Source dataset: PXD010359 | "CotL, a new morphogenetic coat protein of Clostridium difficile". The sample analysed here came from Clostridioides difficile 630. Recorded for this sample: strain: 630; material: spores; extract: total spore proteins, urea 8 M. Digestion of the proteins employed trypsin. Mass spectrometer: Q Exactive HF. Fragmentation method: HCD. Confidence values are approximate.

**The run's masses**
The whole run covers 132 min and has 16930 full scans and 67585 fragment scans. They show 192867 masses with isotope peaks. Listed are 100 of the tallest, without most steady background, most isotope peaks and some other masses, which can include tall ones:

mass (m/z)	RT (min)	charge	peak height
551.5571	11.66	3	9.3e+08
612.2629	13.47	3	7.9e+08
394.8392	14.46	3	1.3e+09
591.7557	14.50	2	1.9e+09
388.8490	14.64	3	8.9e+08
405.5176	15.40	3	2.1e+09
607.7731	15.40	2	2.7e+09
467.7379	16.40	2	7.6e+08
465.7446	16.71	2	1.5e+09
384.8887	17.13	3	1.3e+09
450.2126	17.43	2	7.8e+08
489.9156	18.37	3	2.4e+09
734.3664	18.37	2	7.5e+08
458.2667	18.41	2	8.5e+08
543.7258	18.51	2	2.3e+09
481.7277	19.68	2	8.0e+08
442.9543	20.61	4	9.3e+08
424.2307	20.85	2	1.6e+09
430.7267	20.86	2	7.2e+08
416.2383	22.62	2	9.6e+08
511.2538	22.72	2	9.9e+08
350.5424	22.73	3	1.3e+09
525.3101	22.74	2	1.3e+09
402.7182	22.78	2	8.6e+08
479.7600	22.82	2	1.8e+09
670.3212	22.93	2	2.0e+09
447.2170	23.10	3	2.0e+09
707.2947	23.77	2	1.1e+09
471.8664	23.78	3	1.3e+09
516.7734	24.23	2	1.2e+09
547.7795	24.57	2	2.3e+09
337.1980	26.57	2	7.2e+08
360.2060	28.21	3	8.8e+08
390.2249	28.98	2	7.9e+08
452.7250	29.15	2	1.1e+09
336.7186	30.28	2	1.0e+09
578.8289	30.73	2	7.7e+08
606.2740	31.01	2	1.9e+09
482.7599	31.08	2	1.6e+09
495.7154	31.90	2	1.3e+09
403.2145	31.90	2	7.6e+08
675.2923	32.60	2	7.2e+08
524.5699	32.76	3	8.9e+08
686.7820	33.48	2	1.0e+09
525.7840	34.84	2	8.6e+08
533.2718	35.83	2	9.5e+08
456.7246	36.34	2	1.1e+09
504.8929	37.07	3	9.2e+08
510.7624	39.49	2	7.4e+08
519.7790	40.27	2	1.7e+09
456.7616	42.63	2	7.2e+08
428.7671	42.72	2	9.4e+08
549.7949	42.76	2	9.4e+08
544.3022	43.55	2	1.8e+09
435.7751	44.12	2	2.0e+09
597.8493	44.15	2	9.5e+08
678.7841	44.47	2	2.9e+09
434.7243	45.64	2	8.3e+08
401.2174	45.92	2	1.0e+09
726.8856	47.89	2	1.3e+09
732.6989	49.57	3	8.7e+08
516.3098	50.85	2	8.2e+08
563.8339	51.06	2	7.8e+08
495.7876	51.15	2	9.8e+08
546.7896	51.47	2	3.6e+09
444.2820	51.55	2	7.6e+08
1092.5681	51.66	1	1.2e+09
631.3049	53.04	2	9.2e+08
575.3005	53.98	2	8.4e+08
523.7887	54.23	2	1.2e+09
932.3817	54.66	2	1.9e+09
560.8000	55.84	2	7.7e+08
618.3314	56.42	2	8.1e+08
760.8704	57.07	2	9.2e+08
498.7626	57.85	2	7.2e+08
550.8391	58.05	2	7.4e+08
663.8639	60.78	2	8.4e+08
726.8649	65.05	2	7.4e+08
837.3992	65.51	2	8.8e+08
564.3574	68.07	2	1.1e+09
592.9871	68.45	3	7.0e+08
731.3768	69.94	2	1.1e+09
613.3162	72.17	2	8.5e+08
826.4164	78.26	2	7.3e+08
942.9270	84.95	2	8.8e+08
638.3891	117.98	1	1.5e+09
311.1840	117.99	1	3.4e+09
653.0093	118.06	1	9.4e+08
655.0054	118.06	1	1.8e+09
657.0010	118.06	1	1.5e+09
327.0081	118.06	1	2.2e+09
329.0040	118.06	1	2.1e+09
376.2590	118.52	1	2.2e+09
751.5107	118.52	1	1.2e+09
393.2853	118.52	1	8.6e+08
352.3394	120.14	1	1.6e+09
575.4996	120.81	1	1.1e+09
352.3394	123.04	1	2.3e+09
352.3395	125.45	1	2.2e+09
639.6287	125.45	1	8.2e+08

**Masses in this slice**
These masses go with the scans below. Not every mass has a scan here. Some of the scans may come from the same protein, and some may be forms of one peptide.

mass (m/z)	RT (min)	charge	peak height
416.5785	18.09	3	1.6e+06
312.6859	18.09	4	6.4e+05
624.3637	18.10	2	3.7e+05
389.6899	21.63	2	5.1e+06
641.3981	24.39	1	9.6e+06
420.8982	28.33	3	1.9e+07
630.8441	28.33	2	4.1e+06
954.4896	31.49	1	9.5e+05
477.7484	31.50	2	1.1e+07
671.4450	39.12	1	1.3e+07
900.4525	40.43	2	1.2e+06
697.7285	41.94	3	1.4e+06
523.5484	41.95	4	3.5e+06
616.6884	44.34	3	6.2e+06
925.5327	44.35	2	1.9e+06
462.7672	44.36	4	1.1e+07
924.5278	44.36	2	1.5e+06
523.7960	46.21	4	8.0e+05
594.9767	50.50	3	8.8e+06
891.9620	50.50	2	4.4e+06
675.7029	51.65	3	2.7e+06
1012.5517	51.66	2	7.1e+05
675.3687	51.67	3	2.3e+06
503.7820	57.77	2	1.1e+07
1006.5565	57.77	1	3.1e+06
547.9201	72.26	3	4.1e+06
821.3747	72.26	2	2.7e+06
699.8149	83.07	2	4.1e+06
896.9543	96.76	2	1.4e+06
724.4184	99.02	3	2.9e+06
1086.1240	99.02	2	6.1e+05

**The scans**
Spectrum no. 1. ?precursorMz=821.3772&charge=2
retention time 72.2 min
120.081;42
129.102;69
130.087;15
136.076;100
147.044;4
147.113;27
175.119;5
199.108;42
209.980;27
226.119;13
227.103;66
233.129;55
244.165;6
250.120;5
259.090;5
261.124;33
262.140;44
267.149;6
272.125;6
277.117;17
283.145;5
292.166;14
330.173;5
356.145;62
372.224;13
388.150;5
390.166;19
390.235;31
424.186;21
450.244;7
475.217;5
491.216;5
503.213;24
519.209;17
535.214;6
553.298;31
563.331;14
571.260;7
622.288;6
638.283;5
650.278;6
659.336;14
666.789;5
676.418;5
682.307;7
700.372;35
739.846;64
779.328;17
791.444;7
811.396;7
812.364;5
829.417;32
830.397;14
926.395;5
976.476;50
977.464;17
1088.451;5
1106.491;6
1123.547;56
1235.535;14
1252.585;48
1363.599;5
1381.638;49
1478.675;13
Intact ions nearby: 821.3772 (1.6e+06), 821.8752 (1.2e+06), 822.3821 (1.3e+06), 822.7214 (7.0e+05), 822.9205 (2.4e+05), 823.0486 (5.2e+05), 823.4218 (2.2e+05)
Ion assignments: y1 147.113; y2 262.140; y3 390.235; y4 553.298; y5 700.372; y6 829.417; y7 976.476; y8 1123.547; y9 1252.585; y10 1381.638; y11 1478.675; y11²⁺ 739.846; b2 261.124; b3 390.166; b4 519.209; y1-H2O 129.102; y1-NH3 130.087; y3-H2O 372.224; y6-H2O 811.396; b10-NH3 1363.599; a2 233.129; a4 491.216; internal PE-CO 199.108; internal PE 227.103; internal EF 277.117; internal YK 292.166; internal PEE 356.145; internal EFF 424.186; internal PEEF 503.213; internal PEEFF 650.278; internal PEEFFE 779.328; immonium F 120.081; immonium Y 136.076
Assignment: YPEEFFEFYKDK
Confidence: 99%

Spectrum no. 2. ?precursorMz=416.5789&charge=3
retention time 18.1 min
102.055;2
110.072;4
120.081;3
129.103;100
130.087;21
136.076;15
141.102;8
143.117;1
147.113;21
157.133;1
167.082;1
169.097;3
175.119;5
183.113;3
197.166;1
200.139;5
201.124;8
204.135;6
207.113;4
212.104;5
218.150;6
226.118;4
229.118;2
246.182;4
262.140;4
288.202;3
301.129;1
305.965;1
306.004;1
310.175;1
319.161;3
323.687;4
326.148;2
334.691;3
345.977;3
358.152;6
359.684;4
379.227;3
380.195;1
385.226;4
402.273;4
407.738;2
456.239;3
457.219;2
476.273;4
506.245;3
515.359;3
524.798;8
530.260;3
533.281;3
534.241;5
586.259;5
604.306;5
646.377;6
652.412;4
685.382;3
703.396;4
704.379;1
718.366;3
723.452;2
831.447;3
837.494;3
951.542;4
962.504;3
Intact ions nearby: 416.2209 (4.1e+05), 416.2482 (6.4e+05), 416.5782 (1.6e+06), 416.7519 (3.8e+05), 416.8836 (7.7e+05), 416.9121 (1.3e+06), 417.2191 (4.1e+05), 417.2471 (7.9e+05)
Ion assignments: y1 147.113; y2 218.150; y4 402.273; y5 515.359; y6 652.412; y7 723.452; y8 837.494; y9 951.542; y9²⁺ 476.273; y10²⁺ 524.798; b2 200.139; y1-H2O 129.103; y1-NH3 130.087; y2-NH3 201.124; b2-NH3 183.113; internal PNN 326.148; internal PNNAH 534.241; immonium H 110.072
Assignment: AKPNNAHIALAK
Confidence: 99%

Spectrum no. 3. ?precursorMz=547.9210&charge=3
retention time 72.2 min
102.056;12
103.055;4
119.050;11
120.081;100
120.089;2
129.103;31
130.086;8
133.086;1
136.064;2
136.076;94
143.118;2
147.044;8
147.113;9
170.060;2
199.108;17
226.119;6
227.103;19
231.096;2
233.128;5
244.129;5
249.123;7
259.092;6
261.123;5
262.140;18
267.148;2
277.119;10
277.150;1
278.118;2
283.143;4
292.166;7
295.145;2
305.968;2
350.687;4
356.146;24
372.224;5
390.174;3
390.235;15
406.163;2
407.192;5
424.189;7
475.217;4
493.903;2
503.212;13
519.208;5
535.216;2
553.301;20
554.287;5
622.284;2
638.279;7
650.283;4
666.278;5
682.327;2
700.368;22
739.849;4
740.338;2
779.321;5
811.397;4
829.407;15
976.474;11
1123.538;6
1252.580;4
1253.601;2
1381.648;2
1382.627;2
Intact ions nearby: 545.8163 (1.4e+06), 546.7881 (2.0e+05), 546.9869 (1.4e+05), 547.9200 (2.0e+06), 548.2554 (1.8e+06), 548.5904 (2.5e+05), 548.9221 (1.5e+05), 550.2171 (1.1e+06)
Same neutral mass as scan 1, in a different charge state and at about the same time. Recurring here: that scan's y4, y5, y6, y7, y8, y9, y10 and y11²⁺.
Ion assignments: y1 147.113; y2 262.140; y3 390.235; y4 553.301; y4²⁺ 277.150; y5 700.368; y5²⁺ 350.687; y6 829.407; y7 976.474; y8 1123.538; y9 1252.580; y10 1381.648; y11²⁺ 739.849; b2 261.123; b3 390.174; b4 519.208; b5 666.278; y1-H2O 129.103; y1-NH3 130.086; y2-H2O 244.129; y3-H2O 372.224; y6-H2O 811.397; y10-H2O²⁺ 682.327; a2 233.128; a5 638.279; internal PE-CO 199.108; internal PE 227.103; internal EE-CO 231.096; internal EF-CO 249.123; internal EE 259.092; internal FF-CO 267.148; internal EF 277.119; internal YK 292.166; internal FF 295.145; internal PEE 356.146; internal EEF 406.163; internal YKD 407.192; internal EFF 424.189; internal PEEF 503.212; internal PEEFF 650.283; internal PEEFFE 779.321; immonium E 102.056; immonium F 120.081; immonium Y 136.076
Assignment: YPEEFFEFYKDK
Confidence: 99%

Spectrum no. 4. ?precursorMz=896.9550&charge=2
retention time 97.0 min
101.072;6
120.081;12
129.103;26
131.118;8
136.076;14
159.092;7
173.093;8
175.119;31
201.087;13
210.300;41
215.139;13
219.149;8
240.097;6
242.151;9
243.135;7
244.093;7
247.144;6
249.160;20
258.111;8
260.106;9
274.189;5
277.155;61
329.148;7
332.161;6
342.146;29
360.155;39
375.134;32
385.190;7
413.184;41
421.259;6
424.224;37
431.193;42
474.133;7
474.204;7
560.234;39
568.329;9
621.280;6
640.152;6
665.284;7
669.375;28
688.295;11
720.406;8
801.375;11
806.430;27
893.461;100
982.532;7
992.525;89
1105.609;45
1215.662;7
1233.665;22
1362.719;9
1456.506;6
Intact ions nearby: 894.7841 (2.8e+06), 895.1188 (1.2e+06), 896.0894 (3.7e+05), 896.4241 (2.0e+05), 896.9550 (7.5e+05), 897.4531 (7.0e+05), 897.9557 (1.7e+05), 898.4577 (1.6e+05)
Ion assignments: y1 175.119; y2 274.189; y3 421.259; y4 568.329; y5 669.375; y6 806.430; y7 893.461; y8 992.525; y9 1105.609; y10 1233.665; y11 1362.719; b3 360.155; b4 431.193; b5 560.234; b6 688.295; b7 801.375; y10-H2O 1215.662; b3-H2O 342.146; b4-H2O 413.184; a3 332.161; internal TA 173.093; internal AE 201.087; internal FV-CO 219.149; internal QL 242.151; internal FV 247.144; immonium Q 101.072; immonium F 120.081
Assignment: [Gln->pyro-Glu]-QFTAEQLVSHTFFVR
Confidence: 99%

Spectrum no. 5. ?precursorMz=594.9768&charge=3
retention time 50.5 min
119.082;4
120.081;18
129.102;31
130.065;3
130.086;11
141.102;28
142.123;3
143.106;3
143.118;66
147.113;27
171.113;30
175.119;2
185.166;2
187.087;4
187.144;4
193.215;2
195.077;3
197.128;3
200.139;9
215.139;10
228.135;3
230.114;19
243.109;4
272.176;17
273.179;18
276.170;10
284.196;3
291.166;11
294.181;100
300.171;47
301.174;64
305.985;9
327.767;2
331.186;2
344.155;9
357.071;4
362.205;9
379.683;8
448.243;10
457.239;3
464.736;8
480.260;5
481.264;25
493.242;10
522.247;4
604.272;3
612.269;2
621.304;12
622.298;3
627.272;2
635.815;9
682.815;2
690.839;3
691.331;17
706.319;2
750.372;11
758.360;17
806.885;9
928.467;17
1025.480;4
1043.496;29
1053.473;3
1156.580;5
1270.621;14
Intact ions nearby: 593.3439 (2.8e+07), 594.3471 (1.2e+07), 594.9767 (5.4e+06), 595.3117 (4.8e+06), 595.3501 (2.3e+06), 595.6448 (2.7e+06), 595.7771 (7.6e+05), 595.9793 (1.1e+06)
Ion assignments: y1 147.113; y3 291.166; y4 362.205; y5 493.242; y6 621.304; y7 758.360; y7²⁺ 379.683; y9 928.467; y9²⁺ 464.736; y10 1043.496; y10²⁺ 522.247; y11 1156.580; y12 1270.621; y12²⁺ 635.815; y14²⁺ 750.372; b2 171.113; b3 284.196; y1-H2O 129.102; y1-NH3 130.086; y6-NH3 604.272; y10-H2O 1025.480; y13-H2O²⁺ 690.839; y13-NH3²⁺ 691.331; a2 143.118; internal TQN 344.155; internal ITQN 457.239
Assignment: AVITQNIDGLHQMAGSK
Confidence: 99%

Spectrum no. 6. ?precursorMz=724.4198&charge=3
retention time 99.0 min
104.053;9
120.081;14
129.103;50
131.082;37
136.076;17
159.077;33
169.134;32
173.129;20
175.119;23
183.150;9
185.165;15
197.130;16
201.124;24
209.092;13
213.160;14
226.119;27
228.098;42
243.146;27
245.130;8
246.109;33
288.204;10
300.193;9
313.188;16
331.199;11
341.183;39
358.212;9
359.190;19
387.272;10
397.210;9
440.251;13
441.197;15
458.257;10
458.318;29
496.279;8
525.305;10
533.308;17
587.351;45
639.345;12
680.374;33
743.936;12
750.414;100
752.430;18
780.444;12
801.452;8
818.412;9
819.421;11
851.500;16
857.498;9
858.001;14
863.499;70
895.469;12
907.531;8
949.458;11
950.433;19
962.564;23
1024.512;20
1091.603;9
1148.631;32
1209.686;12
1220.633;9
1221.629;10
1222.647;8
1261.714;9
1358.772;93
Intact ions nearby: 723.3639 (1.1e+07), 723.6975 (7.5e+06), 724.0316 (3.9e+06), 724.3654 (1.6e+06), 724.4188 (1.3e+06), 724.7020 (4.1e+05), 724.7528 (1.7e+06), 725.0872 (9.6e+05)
Ion assignments: y1 175.119; y2 288.204; y3 387.272; y5 587.351; y6 750.414; y7 863.499; y8 962.564; y9 1091.603; y10 1148.631; y11 1261.714; y12 1358.772; y13²⁺ 743.936; y15²⁺ 857.498; b2 159.077; b3 246.109; b4 359.190; b5 458.257; b12 1209.686; b3-H2O 228.098; b4-H2O 341.183; b5-H2O 440.251; a2 131.082; a4 331.199; internal SL-CO 173.129; internal LV-CO 185.165; internal SL 201.124; internal LV 213.160; internal NK 243.146; internal SLV 300.193; internal PIGE 397.210; internal PIGEV 496.279; immonium Y 136.076; y15²⁺ 13C 858.001
Assignment: SASLVINKPIGEVLYEAVLR
Confidence: 99%

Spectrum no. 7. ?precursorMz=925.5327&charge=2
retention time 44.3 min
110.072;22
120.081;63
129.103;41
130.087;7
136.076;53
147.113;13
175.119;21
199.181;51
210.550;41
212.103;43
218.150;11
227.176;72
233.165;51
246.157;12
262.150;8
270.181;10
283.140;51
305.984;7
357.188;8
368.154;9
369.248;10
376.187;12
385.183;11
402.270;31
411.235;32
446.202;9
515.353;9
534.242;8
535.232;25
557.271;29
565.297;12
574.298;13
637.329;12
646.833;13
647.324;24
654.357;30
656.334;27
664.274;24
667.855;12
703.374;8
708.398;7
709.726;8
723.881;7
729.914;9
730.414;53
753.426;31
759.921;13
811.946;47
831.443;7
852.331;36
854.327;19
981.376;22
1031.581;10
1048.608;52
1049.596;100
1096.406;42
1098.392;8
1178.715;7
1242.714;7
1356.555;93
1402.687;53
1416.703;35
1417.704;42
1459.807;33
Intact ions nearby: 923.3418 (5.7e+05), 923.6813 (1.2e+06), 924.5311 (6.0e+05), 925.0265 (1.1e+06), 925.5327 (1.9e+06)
Ion assignments: y1 147.113; y2 218.150; y4 402.270; y5 515.353; y10 1048.608; y14 1459.807; y14²⁺ 730.414; y15²⁺ 811.946; b2 227.176; b12²⁺ 667.855; b14²⁺ 759.921; y1-H2O 129.103; y1-NH3 130.087; y10-NH3 1031.581; b6-NH3 656.334; a2 199.181; internal IALA 369.248; internal AKPN 411.235; internal PNNAH 534.242; internal PNNAHI 647.324; immonium H 110.072; immonium Y 136.076
Assignment: LIYPN[Deamidated]AKPNNAHIALAK picked at isotope +1
Confidence: 85%

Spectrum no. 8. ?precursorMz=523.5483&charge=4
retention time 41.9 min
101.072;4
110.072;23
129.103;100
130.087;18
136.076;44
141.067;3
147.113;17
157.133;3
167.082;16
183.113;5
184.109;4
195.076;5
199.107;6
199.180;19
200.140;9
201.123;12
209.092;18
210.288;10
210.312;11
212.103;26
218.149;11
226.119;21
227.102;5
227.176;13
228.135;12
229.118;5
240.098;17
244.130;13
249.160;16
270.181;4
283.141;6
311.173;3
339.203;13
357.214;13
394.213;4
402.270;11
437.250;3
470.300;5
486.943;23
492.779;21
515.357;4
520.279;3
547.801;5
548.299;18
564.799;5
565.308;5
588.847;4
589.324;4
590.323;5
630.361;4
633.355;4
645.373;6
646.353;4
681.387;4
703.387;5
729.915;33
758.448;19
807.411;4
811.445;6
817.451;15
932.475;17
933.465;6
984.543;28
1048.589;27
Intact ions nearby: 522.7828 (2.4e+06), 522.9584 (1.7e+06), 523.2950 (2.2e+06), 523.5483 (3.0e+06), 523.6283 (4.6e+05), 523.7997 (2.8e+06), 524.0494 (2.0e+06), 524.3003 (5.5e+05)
Compared with scan 2, this peptide measures about 843.45 Da heavier. Shared peaks include scan 2's y1, y2, y4 and y5.
Ion assignments: y1 147.113; y2 218.149; y4 402.270; y5 515.357; y10 1048.589; y11²⁺ 588.847; y13²⁺ 681.387; y14²⁺ 729.915; y14³⁺ 486.943; y15²⁺ 811.445; b2 244.130; b3 357.214; b4 470.300; b5 633.355; y1-H2O 129.103; y1-NH3 130.087; y2-H2O 200.140; y2-NH3 201.123; b2-H2O 226.119; b2-NH3 227.102; b3-H2O 339.203; internal PNA 283.141; immonium H 110.072; immonium Y 136.076
Assignment: DKLIYPNAKPNNAHIALAK
Confidence: 99%

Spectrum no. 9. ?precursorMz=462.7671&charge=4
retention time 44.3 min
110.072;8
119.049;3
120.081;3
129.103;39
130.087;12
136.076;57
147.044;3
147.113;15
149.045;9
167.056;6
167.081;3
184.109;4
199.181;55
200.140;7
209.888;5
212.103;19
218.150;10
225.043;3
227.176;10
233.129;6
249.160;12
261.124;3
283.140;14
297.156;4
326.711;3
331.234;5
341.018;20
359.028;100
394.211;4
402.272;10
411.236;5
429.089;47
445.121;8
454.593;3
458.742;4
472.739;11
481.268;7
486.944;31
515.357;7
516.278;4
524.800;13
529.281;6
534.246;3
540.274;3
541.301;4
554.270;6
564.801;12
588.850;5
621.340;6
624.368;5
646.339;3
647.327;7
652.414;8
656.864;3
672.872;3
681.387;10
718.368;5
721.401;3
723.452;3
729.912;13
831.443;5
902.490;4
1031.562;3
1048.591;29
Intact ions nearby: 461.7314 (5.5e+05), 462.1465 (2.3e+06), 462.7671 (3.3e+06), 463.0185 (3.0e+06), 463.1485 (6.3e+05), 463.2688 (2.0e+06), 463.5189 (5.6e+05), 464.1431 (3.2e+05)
Compared with scan 8, this peptide measures about 243.12 Da lighter. Shared peaks include scan 8's y2, y4, y5, y10, y11²⁺, y13²⁺, y14²⁺ and y14³⁺. Moved by the same mass: scan 8's b4 to 227.176 (b2 here).
Ion assignments: y1 147.113; y2 218.150; y3 331.234; y4 402.272; y5 515.357; y6 652.414; y6²⁺ 326.711; y7 723.452; y10 1048.591; y10²⁺ 524.800; y11²⁺ 588.850; y12²⁺ 624.368; y13²⁺ 681.387; y13³⁺ 454.593; y14²⁺ 729.912; y14³⁺ 486.944; y15³⁺ 541.301; b2 227.176; y1-H2O 129.103; y1-NH3 130.087; y2-H2O 200.140; y10-NH3 1031.562; y13-NH3²⁺ 672.872; y14-NH3²⁺ 721.401; a2 199.181; internal PN-CO 184.109; internal PN 212.103; internal YP-CO 233.129; internal YP 261.124; internal PNA 283.140; internal PNAK 411.236; internal PNNAH 534.246; internal PNNAHI 647.327; immonium H 110.072; immonium Y 136.076
Assignment: LIYPNAKPNNAHIALAK
Confidence: 99%

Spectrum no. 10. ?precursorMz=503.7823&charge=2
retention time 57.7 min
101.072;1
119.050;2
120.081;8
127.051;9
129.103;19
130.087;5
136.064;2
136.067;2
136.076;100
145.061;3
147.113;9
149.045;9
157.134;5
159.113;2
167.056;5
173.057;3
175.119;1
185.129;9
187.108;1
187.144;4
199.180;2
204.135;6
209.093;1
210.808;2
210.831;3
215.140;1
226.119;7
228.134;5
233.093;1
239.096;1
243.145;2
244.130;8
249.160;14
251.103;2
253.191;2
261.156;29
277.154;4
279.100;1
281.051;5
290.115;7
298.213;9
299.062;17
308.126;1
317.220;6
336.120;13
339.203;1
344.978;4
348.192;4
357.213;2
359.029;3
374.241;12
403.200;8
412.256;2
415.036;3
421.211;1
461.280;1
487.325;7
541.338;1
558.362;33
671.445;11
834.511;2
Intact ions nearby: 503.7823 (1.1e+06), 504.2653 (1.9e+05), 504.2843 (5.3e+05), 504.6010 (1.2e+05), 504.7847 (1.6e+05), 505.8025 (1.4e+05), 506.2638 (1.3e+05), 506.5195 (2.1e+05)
Ion assignments: y1 147.113; y2 261.156; y3 374.241; y4 487.325; y5 558.362; y6 671.445; y7 834.511; b2 173.057; b3 336.120; y1-H2O 129.103; y1-NH3 130.087; y2-H2O 243.145; y2-NH3 244.130; y3-NH3 357.213; y5-NH3 541.338; a2 145.061; a3 308.126; internal IA-CO 157.134; internal IA 185.129; internal IN 228.134; internal YI-CO 249.160; internal DY-CO 251.103; internal YI 277.154; internal DY 279.100; internal IAL 298.213; internal YIA 348.192; internal ALIN 412.256; internal YIAL 461.280; immonium Y 136.076
Assignment: GDYIALINK
Confidence: 99%

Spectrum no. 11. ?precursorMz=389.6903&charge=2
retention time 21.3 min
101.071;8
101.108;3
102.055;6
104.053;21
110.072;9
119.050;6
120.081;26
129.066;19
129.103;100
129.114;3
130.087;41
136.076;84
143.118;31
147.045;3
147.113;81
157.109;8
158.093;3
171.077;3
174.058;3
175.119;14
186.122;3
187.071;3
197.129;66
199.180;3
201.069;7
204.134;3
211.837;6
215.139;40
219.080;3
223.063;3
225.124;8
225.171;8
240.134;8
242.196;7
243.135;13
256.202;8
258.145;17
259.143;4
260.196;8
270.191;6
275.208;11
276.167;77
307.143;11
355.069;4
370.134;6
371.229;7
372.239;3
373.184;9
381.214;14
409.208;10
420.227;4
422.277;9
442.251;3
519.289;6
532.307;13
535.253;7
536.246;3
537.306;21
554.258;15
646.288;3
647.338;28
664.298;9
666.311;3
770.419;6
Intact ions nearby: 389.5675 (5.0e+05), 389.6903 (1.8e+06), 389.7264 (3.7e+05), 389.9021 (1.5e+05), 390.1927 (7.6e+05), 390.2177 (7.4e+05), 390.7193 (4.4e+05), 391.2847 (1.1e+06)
Ion assignments: y1 147.113; y2 260.196; y5 532.307; y6 647.338; y1-H2O 129.103; y1-NH3 130.087; y5-NH3²⁺ 258.145; a2 219.080; immonium K 101.108; immonium M 104.053
Assignment: MDANSLK
Confidence: 70%

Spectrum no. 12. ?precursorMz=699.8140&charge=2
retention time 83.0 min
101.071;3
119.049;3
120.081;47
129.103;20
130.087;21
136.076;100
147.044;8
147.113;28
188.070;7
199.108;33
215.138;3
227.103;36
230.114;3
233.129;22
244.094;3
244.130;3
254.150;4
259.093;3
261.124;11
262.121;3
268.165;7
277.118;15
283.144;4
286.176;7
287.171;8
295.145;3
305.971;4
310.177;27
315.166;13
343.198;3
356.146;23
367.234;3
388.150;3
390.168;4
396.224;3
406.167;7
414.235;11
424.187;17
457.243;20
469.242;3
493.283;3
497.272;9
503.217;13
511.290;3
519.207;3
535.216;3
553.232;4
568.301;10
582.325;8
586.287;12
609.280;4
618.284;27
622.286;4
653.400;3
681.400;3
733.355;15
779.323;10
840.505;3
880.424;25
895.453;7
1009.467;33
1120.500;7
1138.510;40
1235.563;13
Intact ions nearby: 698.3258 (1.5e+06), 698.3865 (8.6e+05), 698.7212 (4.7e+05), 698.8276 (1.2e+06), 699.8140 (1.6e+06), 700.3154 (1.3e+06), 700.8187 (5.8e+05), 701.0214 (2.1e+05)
Against scan 1, the neutral mass is about 243.13 Da lighter. The peaks in common include that scan's b2, b3, b4 and y1. Moved by the same mass: scan 1's y4 to 310.177 (y2 here), y5 to 457.243 (y3 here), y6 to 586.287 (y4 here), y7 to 733.355 (y5 here), y8 to 880.424 (y6 here).
Ion assignments: y1 147.113; y2 310.177; y3 457.243; y4 586.287; y5 733.355; y6 880.424; y7 1009.467; y8 1138.510; y9 1235.563; y9²⁺ 618.284; b2 261.124; b3 390.168; b4 519.207; y1-H2O 129.103; y1-NH3 130.087; y8-H2O 1120.500; y9-H2O²⁺ 609.280; a2 233.129; internal PE-CO 199.108; internal PE 227.103; internal EE 259.093; internal EF 277.118; internal FF 295.145; internal PEE 356.146; internal EFF 424.187; internal PEEF 503.217; internal EEFF 553.232; internal PEEFFE 779.323; immonium F 120.081; immonium Y 136.076
Assignment: YPEEFFEFYK
Confidence: 99%

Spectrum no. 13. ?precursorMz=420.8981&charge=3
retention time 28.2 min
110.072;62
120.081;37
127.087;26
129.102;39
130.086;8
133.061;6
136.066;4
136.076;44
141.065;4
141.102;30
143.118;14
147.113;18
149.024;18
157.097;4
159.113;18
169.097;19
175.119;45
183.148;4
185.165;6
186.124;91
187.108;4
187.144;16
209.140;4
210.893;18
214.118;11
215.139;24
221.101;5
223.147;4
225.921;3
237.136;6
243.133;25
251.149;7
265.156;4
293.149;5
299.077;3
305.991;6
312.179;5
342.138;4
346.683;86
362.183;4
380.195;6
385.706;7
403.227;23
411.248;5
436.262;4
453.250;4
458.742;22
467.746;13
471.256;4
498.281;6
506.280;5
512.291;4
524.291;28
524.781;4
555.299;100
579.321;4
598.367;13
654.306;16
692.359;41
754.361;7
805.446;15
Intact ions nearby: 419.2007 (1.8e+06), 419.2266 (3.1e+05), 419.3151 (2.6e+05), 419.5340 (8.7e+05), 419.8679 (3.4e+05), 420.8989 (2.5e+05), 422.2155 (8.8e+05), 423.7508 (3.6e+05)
Ion assignments: y1 175.119; y2 312.179; y3 411.248; y4 498.281; y5 555.299; y6 692.359; y6²⁺ 346.683; y7 805.446; y7²⁺ 403.227; y8²⁺ 467.746; y9²⁺ 524.291; b2 214.118; y8-H2O²⁺ 458.742; a2 186.124; internal SV-CO 159.113; internal SV-H2O 169.097; internal SV 187.108; internal VH-CO 209.140; internal LE-CO 215.139; internal VH 237.136; internal LE 243.133; internal LH 251.149; internal ELH-H2O 362.183; internal ELH 380.195; immonium H 110.072
Assignment: NVLELHGSVHR
Confidence: 99%

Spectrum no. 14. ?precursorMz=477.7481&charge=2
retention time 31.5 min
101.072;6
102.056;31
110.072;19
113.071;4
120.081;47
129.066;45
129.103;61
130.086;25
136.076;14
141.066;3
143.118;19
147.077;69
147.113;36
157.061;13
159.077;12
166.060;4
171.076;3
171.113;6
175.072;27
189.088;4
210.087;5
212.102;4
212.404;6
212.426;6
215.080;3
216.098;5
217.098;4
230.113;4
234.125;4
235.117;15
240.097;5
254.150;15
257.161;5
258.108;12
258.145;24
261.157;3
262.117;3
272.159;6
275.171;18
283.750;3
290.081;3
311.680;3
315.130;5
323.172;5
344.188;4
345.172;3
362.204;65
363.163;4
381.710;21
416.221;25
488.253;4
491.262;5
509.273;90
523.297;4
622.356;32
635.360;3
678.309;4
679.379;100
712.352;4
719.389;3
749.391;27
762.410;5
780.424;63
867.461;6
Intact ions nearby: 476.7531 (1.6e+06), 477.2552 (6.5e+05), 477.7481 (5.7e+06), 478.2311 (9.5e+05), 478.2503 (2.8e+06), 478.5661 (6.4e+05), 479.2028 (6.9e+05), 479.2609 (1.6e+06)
Ion assignments: y1 147.113; y2 275.171; y3 362.204; y4 509.273; y5 622.356; y5²⁺ 311.680; y6 679.379; y7 780.424; y8 867.461; b2 175.072; y1-H2O 129.103; y1-NH3 130.086; y2-H2O 257.161; y2-NH3 258.145; y4-H2O 491.262; y7-H2O 762.410; y7-H2O²⁺ 381.710; b2-H2O 157.061; b3-H2O 258.108; b4-H2O 315.130; a2 147.077; internal TG-H2O 141.066; internal GL-CO 143.118; internal TG 159.077; internal ST-H2O 171.076; internal GL 171.113; internal ST 189.088; internal SQ 216.098; internal TGL-H2O 254.150; internal TGL 272.159; immonium Q 101.072; immonium F 120.081
Assignment: SSTGLFSQK
Confidence: 99%

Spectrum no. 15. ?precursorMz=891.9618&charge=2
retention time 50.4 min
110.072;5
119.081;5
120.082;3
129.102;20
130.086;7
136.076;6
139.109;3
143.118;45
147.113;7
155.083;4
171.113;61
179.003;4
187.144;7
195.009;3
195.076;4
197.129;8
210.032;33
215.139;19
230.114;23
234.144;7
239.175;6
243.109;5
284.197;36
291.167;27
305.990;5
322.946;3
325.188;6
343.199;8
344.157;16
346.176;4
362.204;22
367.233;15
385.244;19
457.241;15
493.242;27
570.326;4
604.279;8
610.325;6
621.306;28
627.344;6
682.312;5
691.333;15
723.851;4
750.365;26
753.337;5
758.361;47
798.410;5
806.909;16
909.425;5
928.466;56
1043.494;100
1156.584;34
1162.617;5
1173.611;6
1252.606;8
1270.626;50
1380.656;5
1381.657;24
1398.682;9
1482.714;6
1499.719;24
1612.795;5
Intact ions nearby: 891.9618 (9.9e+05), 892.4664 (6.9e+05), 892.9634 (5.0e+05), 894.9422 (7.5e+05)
Same neutral mass as scan 5, in a different charge state and at about the same time. Recurring here: scan 5's y5, y6, y7, y9, y10, y11, y12 and y14²⁺.
Ion assignments: y1 147.113; y2 234.144; y3 291.167; y4 362.204; y5 493.242; y6 621.306; y7 758.361; y9 928.466; y10 1043.494; y11 1156.584; y12 1270.626; y13 1398.682; y14 1499.719; y14²⁺ 750.365; y15 1612.795; y15²⁺ 806.909; b2 171.113; b3 284.197; b4 385.244; b6 627.344; b11 1162.617; y1-H2O 129.102; y1-NH3 130.086; y6-NH3 604.279; y12-H2O 1252.606; y13-H2O 1380.656; y13-NH3 1381.657; y13-NH3²⁺ 691.333; y14-NH3 1482.714; b4-H2O 367.233; b6-NH3 610.325; a2 143.118; internal IT-CO 187.144; internal IT-H2O 197.129; internal IT 215.139; internal TQ 230.114; internal QN 243.109; internal ITQ-H2O 325.188; internal ITQ 343.199; internal TQN 344.157; internal ITQN 457.241; immonium H 110.072
Assignment: AVITQNIDGLHQMAGSK
Confidence: 99%

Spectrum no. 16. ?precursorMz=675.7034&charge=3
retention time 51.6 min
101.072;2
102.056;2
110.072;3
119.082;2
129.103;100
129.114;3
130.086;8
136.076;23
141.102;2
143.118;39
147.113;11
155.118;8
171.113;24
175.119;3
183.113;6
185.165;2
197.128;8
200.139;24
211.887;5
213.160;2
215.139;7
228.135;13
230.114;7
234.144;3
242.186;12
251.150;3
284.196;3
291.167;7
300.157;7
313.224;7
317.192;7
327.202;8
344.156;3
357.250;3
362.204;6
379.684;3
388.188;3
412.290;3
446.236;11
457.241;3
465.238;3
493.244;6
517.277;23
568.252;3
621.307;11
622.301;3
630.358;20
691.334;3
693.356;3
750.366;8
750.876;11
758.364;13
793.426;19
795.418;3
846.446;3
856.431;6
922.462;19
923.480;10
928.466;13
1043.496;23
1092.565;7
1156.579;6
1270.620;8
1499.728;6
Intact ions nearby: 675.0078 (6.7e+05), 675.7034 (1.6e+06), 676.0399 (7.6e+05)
Ion assignments: y1 147.113; y2 234.144; y3 291.167; y4 362.204; y5 493.244; y6 621.307; y7 758.364; y7²⁺ 379.684; y9 928.466; y10 1043.496; y11 1156.579; y12 1270.620; y14 1499.728; y14²⁺ 750.366; b2 242.186; b3 313.224; b4 412.290; y1-H2O 129.103; y1-NH3 130.086; y13-NH3²⁺ 691.334; internal AVI 284.196; internal TQN 344.156; internal ITQN 457.241; immonium Q 101.072; immonium H 110.072
Assignment: LKAVITQNIDGLHQMAGSK picked at isotope +1
Confidence: 99%

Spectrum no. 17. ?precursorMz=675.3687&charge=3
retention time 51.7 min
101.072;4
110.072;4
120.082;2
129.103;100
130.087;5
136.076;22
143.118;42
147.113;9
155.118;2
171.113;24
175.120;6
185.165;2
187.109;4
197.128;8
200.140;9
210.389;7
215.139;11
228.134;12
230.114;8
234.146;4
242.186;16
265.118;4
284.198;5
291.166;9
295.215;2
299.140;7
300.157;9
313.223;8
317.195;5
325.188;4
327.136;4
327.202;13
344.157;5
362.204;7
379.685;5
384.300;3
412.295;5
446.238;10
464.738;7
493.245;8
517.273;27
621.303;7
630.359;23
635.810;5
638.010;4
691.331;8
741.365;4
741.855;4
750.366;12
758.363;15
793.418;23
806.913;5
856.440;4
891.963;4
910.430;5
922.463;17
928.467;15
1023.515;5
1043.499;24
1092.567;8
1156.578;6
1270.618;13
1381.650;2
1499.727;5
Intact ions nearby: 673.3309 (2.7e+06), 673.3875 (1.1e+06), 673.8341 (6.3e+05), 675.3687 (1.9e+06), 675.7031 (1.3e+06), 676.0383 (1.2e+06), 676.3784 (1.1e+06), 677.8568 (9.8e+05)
Relative to scan 15, the neutral mass is about 241.18 Da heavier. The peaks in common include scan 15's y7, y9, y10, y11, y12, y14, y14²⁺ and y15²⁺. Moved by the same mass: scan 15's b2 to 412.295 (b4 here).
Ion assignments: y1 147.113; y2 234.146; y3 291.166; y4 362.204; y5 493.245; y6 621.303; y7 758.363; y7²⁺ 379.685; y9 928.467; y9²⁺ 464.738; y10 1043.499; y11 1156.578; y12 1270.618; y12²⁺ 635.810; y14 1499.727; y14²⁺ 750.366; y15²⁺ 806.913; y16²⁺ 856.440; y17²⁺ 891.963; b2 242.186; b3 313.223; b4 412.295; y1-H2O 129.103; y1-NH3 130.087; y13-NH3 1381.650; y13-NH3²⁺ 691.331; y14-H2O²⁺ 741.365; y14-NH3²⁺ 741.855; b3-H2O 295.215; a4 384.300; internal AVI 284.198; internal TQN 344.157; immonium Q 101.072; immonium H 110.072
Assignment: LKAVITQNIDGLHQMAGSK
Confidence: 99%

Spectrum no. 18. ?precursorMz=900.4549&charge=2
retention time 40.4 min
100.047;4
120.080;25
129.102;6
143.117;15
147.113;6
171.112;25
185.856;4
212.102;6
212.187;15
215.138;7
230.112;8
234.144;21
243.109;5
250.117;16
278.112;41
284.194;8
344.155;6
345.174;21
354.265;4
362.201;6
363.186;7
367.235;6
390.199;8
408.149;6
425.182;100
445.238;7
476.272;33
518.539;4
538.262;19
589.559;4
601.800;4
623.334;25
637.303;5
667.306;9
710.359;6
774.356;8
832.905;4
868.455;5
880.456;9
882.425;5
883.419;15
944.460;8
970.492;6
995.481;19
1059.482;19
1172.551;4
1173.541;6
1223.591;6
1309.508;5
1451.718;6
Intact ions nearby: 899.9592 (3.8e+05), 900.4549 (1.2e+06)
Ion assignments: y1 147.113; y2 234.144; y4 362.201; y6 637.303; y7 774.356; y9 944.460; y10 1059.482; y11 1172.551; b2 171.112; b3 284.194; y1-H2O 129.102; y4-NH3 345.174; y5-CH4SO 445.238; y9-CH4SO 880.456; y10-CH4SO 995.481; y14-CH4SO 1451.718; b4-H2O 367.235; b13-H2O²⁺ 710.359; a2 143.117; internal TQN 344.155
Assignment: AVITQNIDGLHQM[Oxidation]AGSK picked at isotope +1
Confidence: 35%
Also possible: AVITQN[Deamidated]IDGLHQM[Oxidation]AGSK, 35%; AVITQ[Deamidated]NIDGLHQM[Oxidation]AGSK, 20%

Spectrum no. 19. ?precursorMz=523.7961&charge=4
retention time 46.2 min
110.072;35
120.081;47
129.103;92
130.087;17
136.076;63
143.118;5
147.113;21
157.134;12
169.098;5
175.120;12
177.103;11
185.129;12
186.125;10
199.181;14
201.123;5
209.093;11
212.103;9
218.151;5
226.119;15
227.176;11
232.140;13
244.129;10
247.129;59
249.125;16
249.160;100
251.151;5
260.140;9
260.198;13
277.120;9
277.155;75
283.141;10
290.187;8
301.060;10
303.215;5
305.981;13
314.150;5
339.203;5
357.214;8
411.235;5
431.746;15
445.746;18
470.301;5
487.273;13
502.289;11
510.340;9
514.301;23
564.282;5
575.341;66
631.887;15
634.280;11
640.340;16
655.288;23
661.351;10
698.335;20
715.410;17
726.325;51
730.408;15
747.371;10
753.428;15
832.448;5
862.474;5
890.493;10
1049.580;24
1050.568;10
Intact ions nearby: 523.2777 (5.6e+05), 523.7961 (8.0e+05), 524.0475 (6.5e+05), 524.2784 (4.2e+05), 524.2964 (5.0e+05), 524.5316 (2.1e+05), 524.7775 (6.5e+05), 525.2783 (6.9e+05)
Ion assignments: y1 147.113; y2 218.151; y10 1049.580; y14³⁺ 487.273; b2 244.129; b3 357.214; b4 470.301; b6 730.408; y1-H2O 129.103; y1-NH3 130.087; y2-NH3 201.123; y8-NH3²⁺ 411.235; b2-H2O 226.119; b3-H2O 339.203; internal PNA 283.141; immonium H 110.072; immonium Y 136.076
Assignment: DKLIYPNAKPNN[Deamidated]AHIALAK
Confidence: 45%
Also possible: DKLIYPNAKPN[Deamidated]NAHIALAK, 30%

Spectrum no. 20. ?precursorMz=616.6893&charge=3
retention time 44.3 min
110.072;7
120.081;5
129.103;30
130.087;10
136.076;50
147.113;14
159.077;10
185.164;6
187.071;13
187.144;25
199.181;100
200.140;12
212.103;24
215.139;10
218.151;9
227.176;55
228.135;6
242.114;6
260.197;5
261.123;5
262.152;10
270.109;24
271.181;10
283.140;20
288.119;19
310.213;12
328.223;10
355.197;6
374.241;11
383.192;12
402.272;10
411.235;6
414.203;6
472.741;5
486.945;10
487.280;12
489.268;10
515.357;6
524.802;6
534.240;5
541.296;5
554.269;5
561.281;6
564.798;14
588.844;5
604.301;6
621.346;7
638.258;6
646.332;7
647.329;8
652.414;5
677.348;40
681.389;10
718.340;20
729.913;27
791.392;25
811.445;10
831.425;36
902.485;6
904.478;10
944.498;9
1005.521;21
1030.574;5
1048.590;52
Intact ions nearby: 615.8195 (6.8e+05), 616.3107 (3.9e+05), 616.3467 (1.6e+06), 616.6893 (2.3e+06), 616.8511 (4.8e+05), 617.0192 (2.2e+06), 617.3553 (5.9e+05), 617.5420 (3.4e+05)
Same neutral mass as scan 9, at another charge and at about the same time. Shared peaks include that scan's y6, y10, y10²⁺, y11²⁺, y13²⁺, y14²⁺, y14³⁺ and y15³⁺.
Ion assignments: y1 147.113; y2 218.151; y4 402.272; y5 515.357; y6 652.414; y10 1048.590; y10²⁺ 524.802; y11²⁺ 588.844; y13²⁺ 681.389; y14²⁺ 729.913; y14³⁺ 486.945; y15²⁺ 811.445; y15³⁺ 541.296; b2 227.176; y1-H2O 129.103; y1-NH3 130.087; y2-H2O 200.140; a2 199.181; internal PNA 283.140; internal PNAK 411.235; internal PNNAH 534.240; internal PNNAHI 647.329; immonium H 110.072; immonium Y 136.076; y14³⁺ 13C 487.280
Assignment: LIYPNAKPNNAHIALAK
Confidence: 99%
Looks chimeric with: ILTINPGSTSTK [z=2] - b3 328.223; y7 677.348; y8 791.392; y9 904.478; y10 1005.521

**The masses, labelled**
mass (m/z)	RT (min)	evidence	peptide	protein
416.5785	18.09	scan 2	AKPNNAHIALAK	npdA
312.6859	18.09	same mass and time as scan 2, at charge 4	AKPNNAHIALAK	npdA
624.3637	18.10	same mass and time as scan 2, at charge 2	AKPNNAHIALAK	npdA
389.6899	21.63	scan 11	MDANSLK (uncertain)	npdA, if the peptide is right
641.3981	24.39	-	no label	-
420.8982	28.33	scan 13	NVLELHGSVHR	npdA
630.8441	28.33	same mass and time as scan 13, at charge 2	NVLELHGSVHR	npdA
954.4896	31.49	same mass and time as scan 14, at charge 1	SSTGLFSQK	npdA
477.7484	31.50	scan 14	SSTGLFSQK	npdA
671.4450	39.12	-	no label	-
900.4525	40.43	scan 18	AVITQNIDGLHQM[Oxidation]AGSK picked at isotope +1 (uncertain)	npdA
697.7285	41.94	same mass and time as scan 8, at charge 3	DKLIYPNAKPNNAHIALAK	npdA
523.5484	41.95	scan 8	DKLIYPNAKPNNAHIALAK	npdA
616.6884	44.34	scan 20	LIYPNAKPNNAHIALAK	npdA
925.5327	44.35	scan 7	LIYPN[Deamidated]AKPNNAHIALAK picked at isotope +1	npdA
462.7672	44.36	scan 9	LIYPNAKPNNAHIALAK	npdA
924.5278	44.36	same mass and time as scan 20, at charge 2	LIYPNAKPNNAHIALAK	npdA
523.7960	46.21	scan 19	DKLIYPNAKPNN[Deamidated]AHIALAK (only a guess)	npdA, if the peptide is right
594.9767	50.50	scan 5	AVITQNIDGLHQMAGSK	npdA
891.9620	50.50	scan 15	AVITQNIDGLHQMAGSK	npdA
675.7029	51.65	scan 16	LKAVITQNIDGLHQMAGSK picked at isotope +1	npdA
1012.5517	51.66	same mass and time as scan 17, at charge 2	LKAVITQNIDGLHQMAGSK	npdA
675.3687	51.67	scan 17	LKAVITQNIDGLHQMAGSK	npdA
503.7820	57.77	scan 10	GDYIALINK	npdA
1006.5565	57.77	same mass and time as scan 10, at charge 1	GDYIALINK	npdA
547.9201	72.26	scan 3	YPEEFFEFYKDK	npdA
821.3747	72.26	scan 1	YPEEFFEFYKDK	npdA
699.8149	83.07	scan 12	YPEEFFEFYK	npdA
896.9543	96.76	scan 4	[Gln->pyro-Glu]-QFTAEQLVSHTFFVR	npdA
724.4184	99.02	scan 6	SASLVINKPIGEVLYEAVLR	npdA
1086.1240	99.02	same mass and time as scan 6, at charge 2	SASLVINKPIGEVLYEAVLR	npdA

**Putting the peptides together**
- Scans 1, 2, 3, 4, 5, 6, 7, 8, 9, 10, 12, 13, 14, 15, 16, 17, 18 and 20: 12 peptides of NAD-dependent protein deacetylase (npdA, Q18BG4). These scans cover residues 35-43, 47-90, 97-126, 208-216 and 224-243 of its 245 residues. Scans 11 and 19 may belong here too.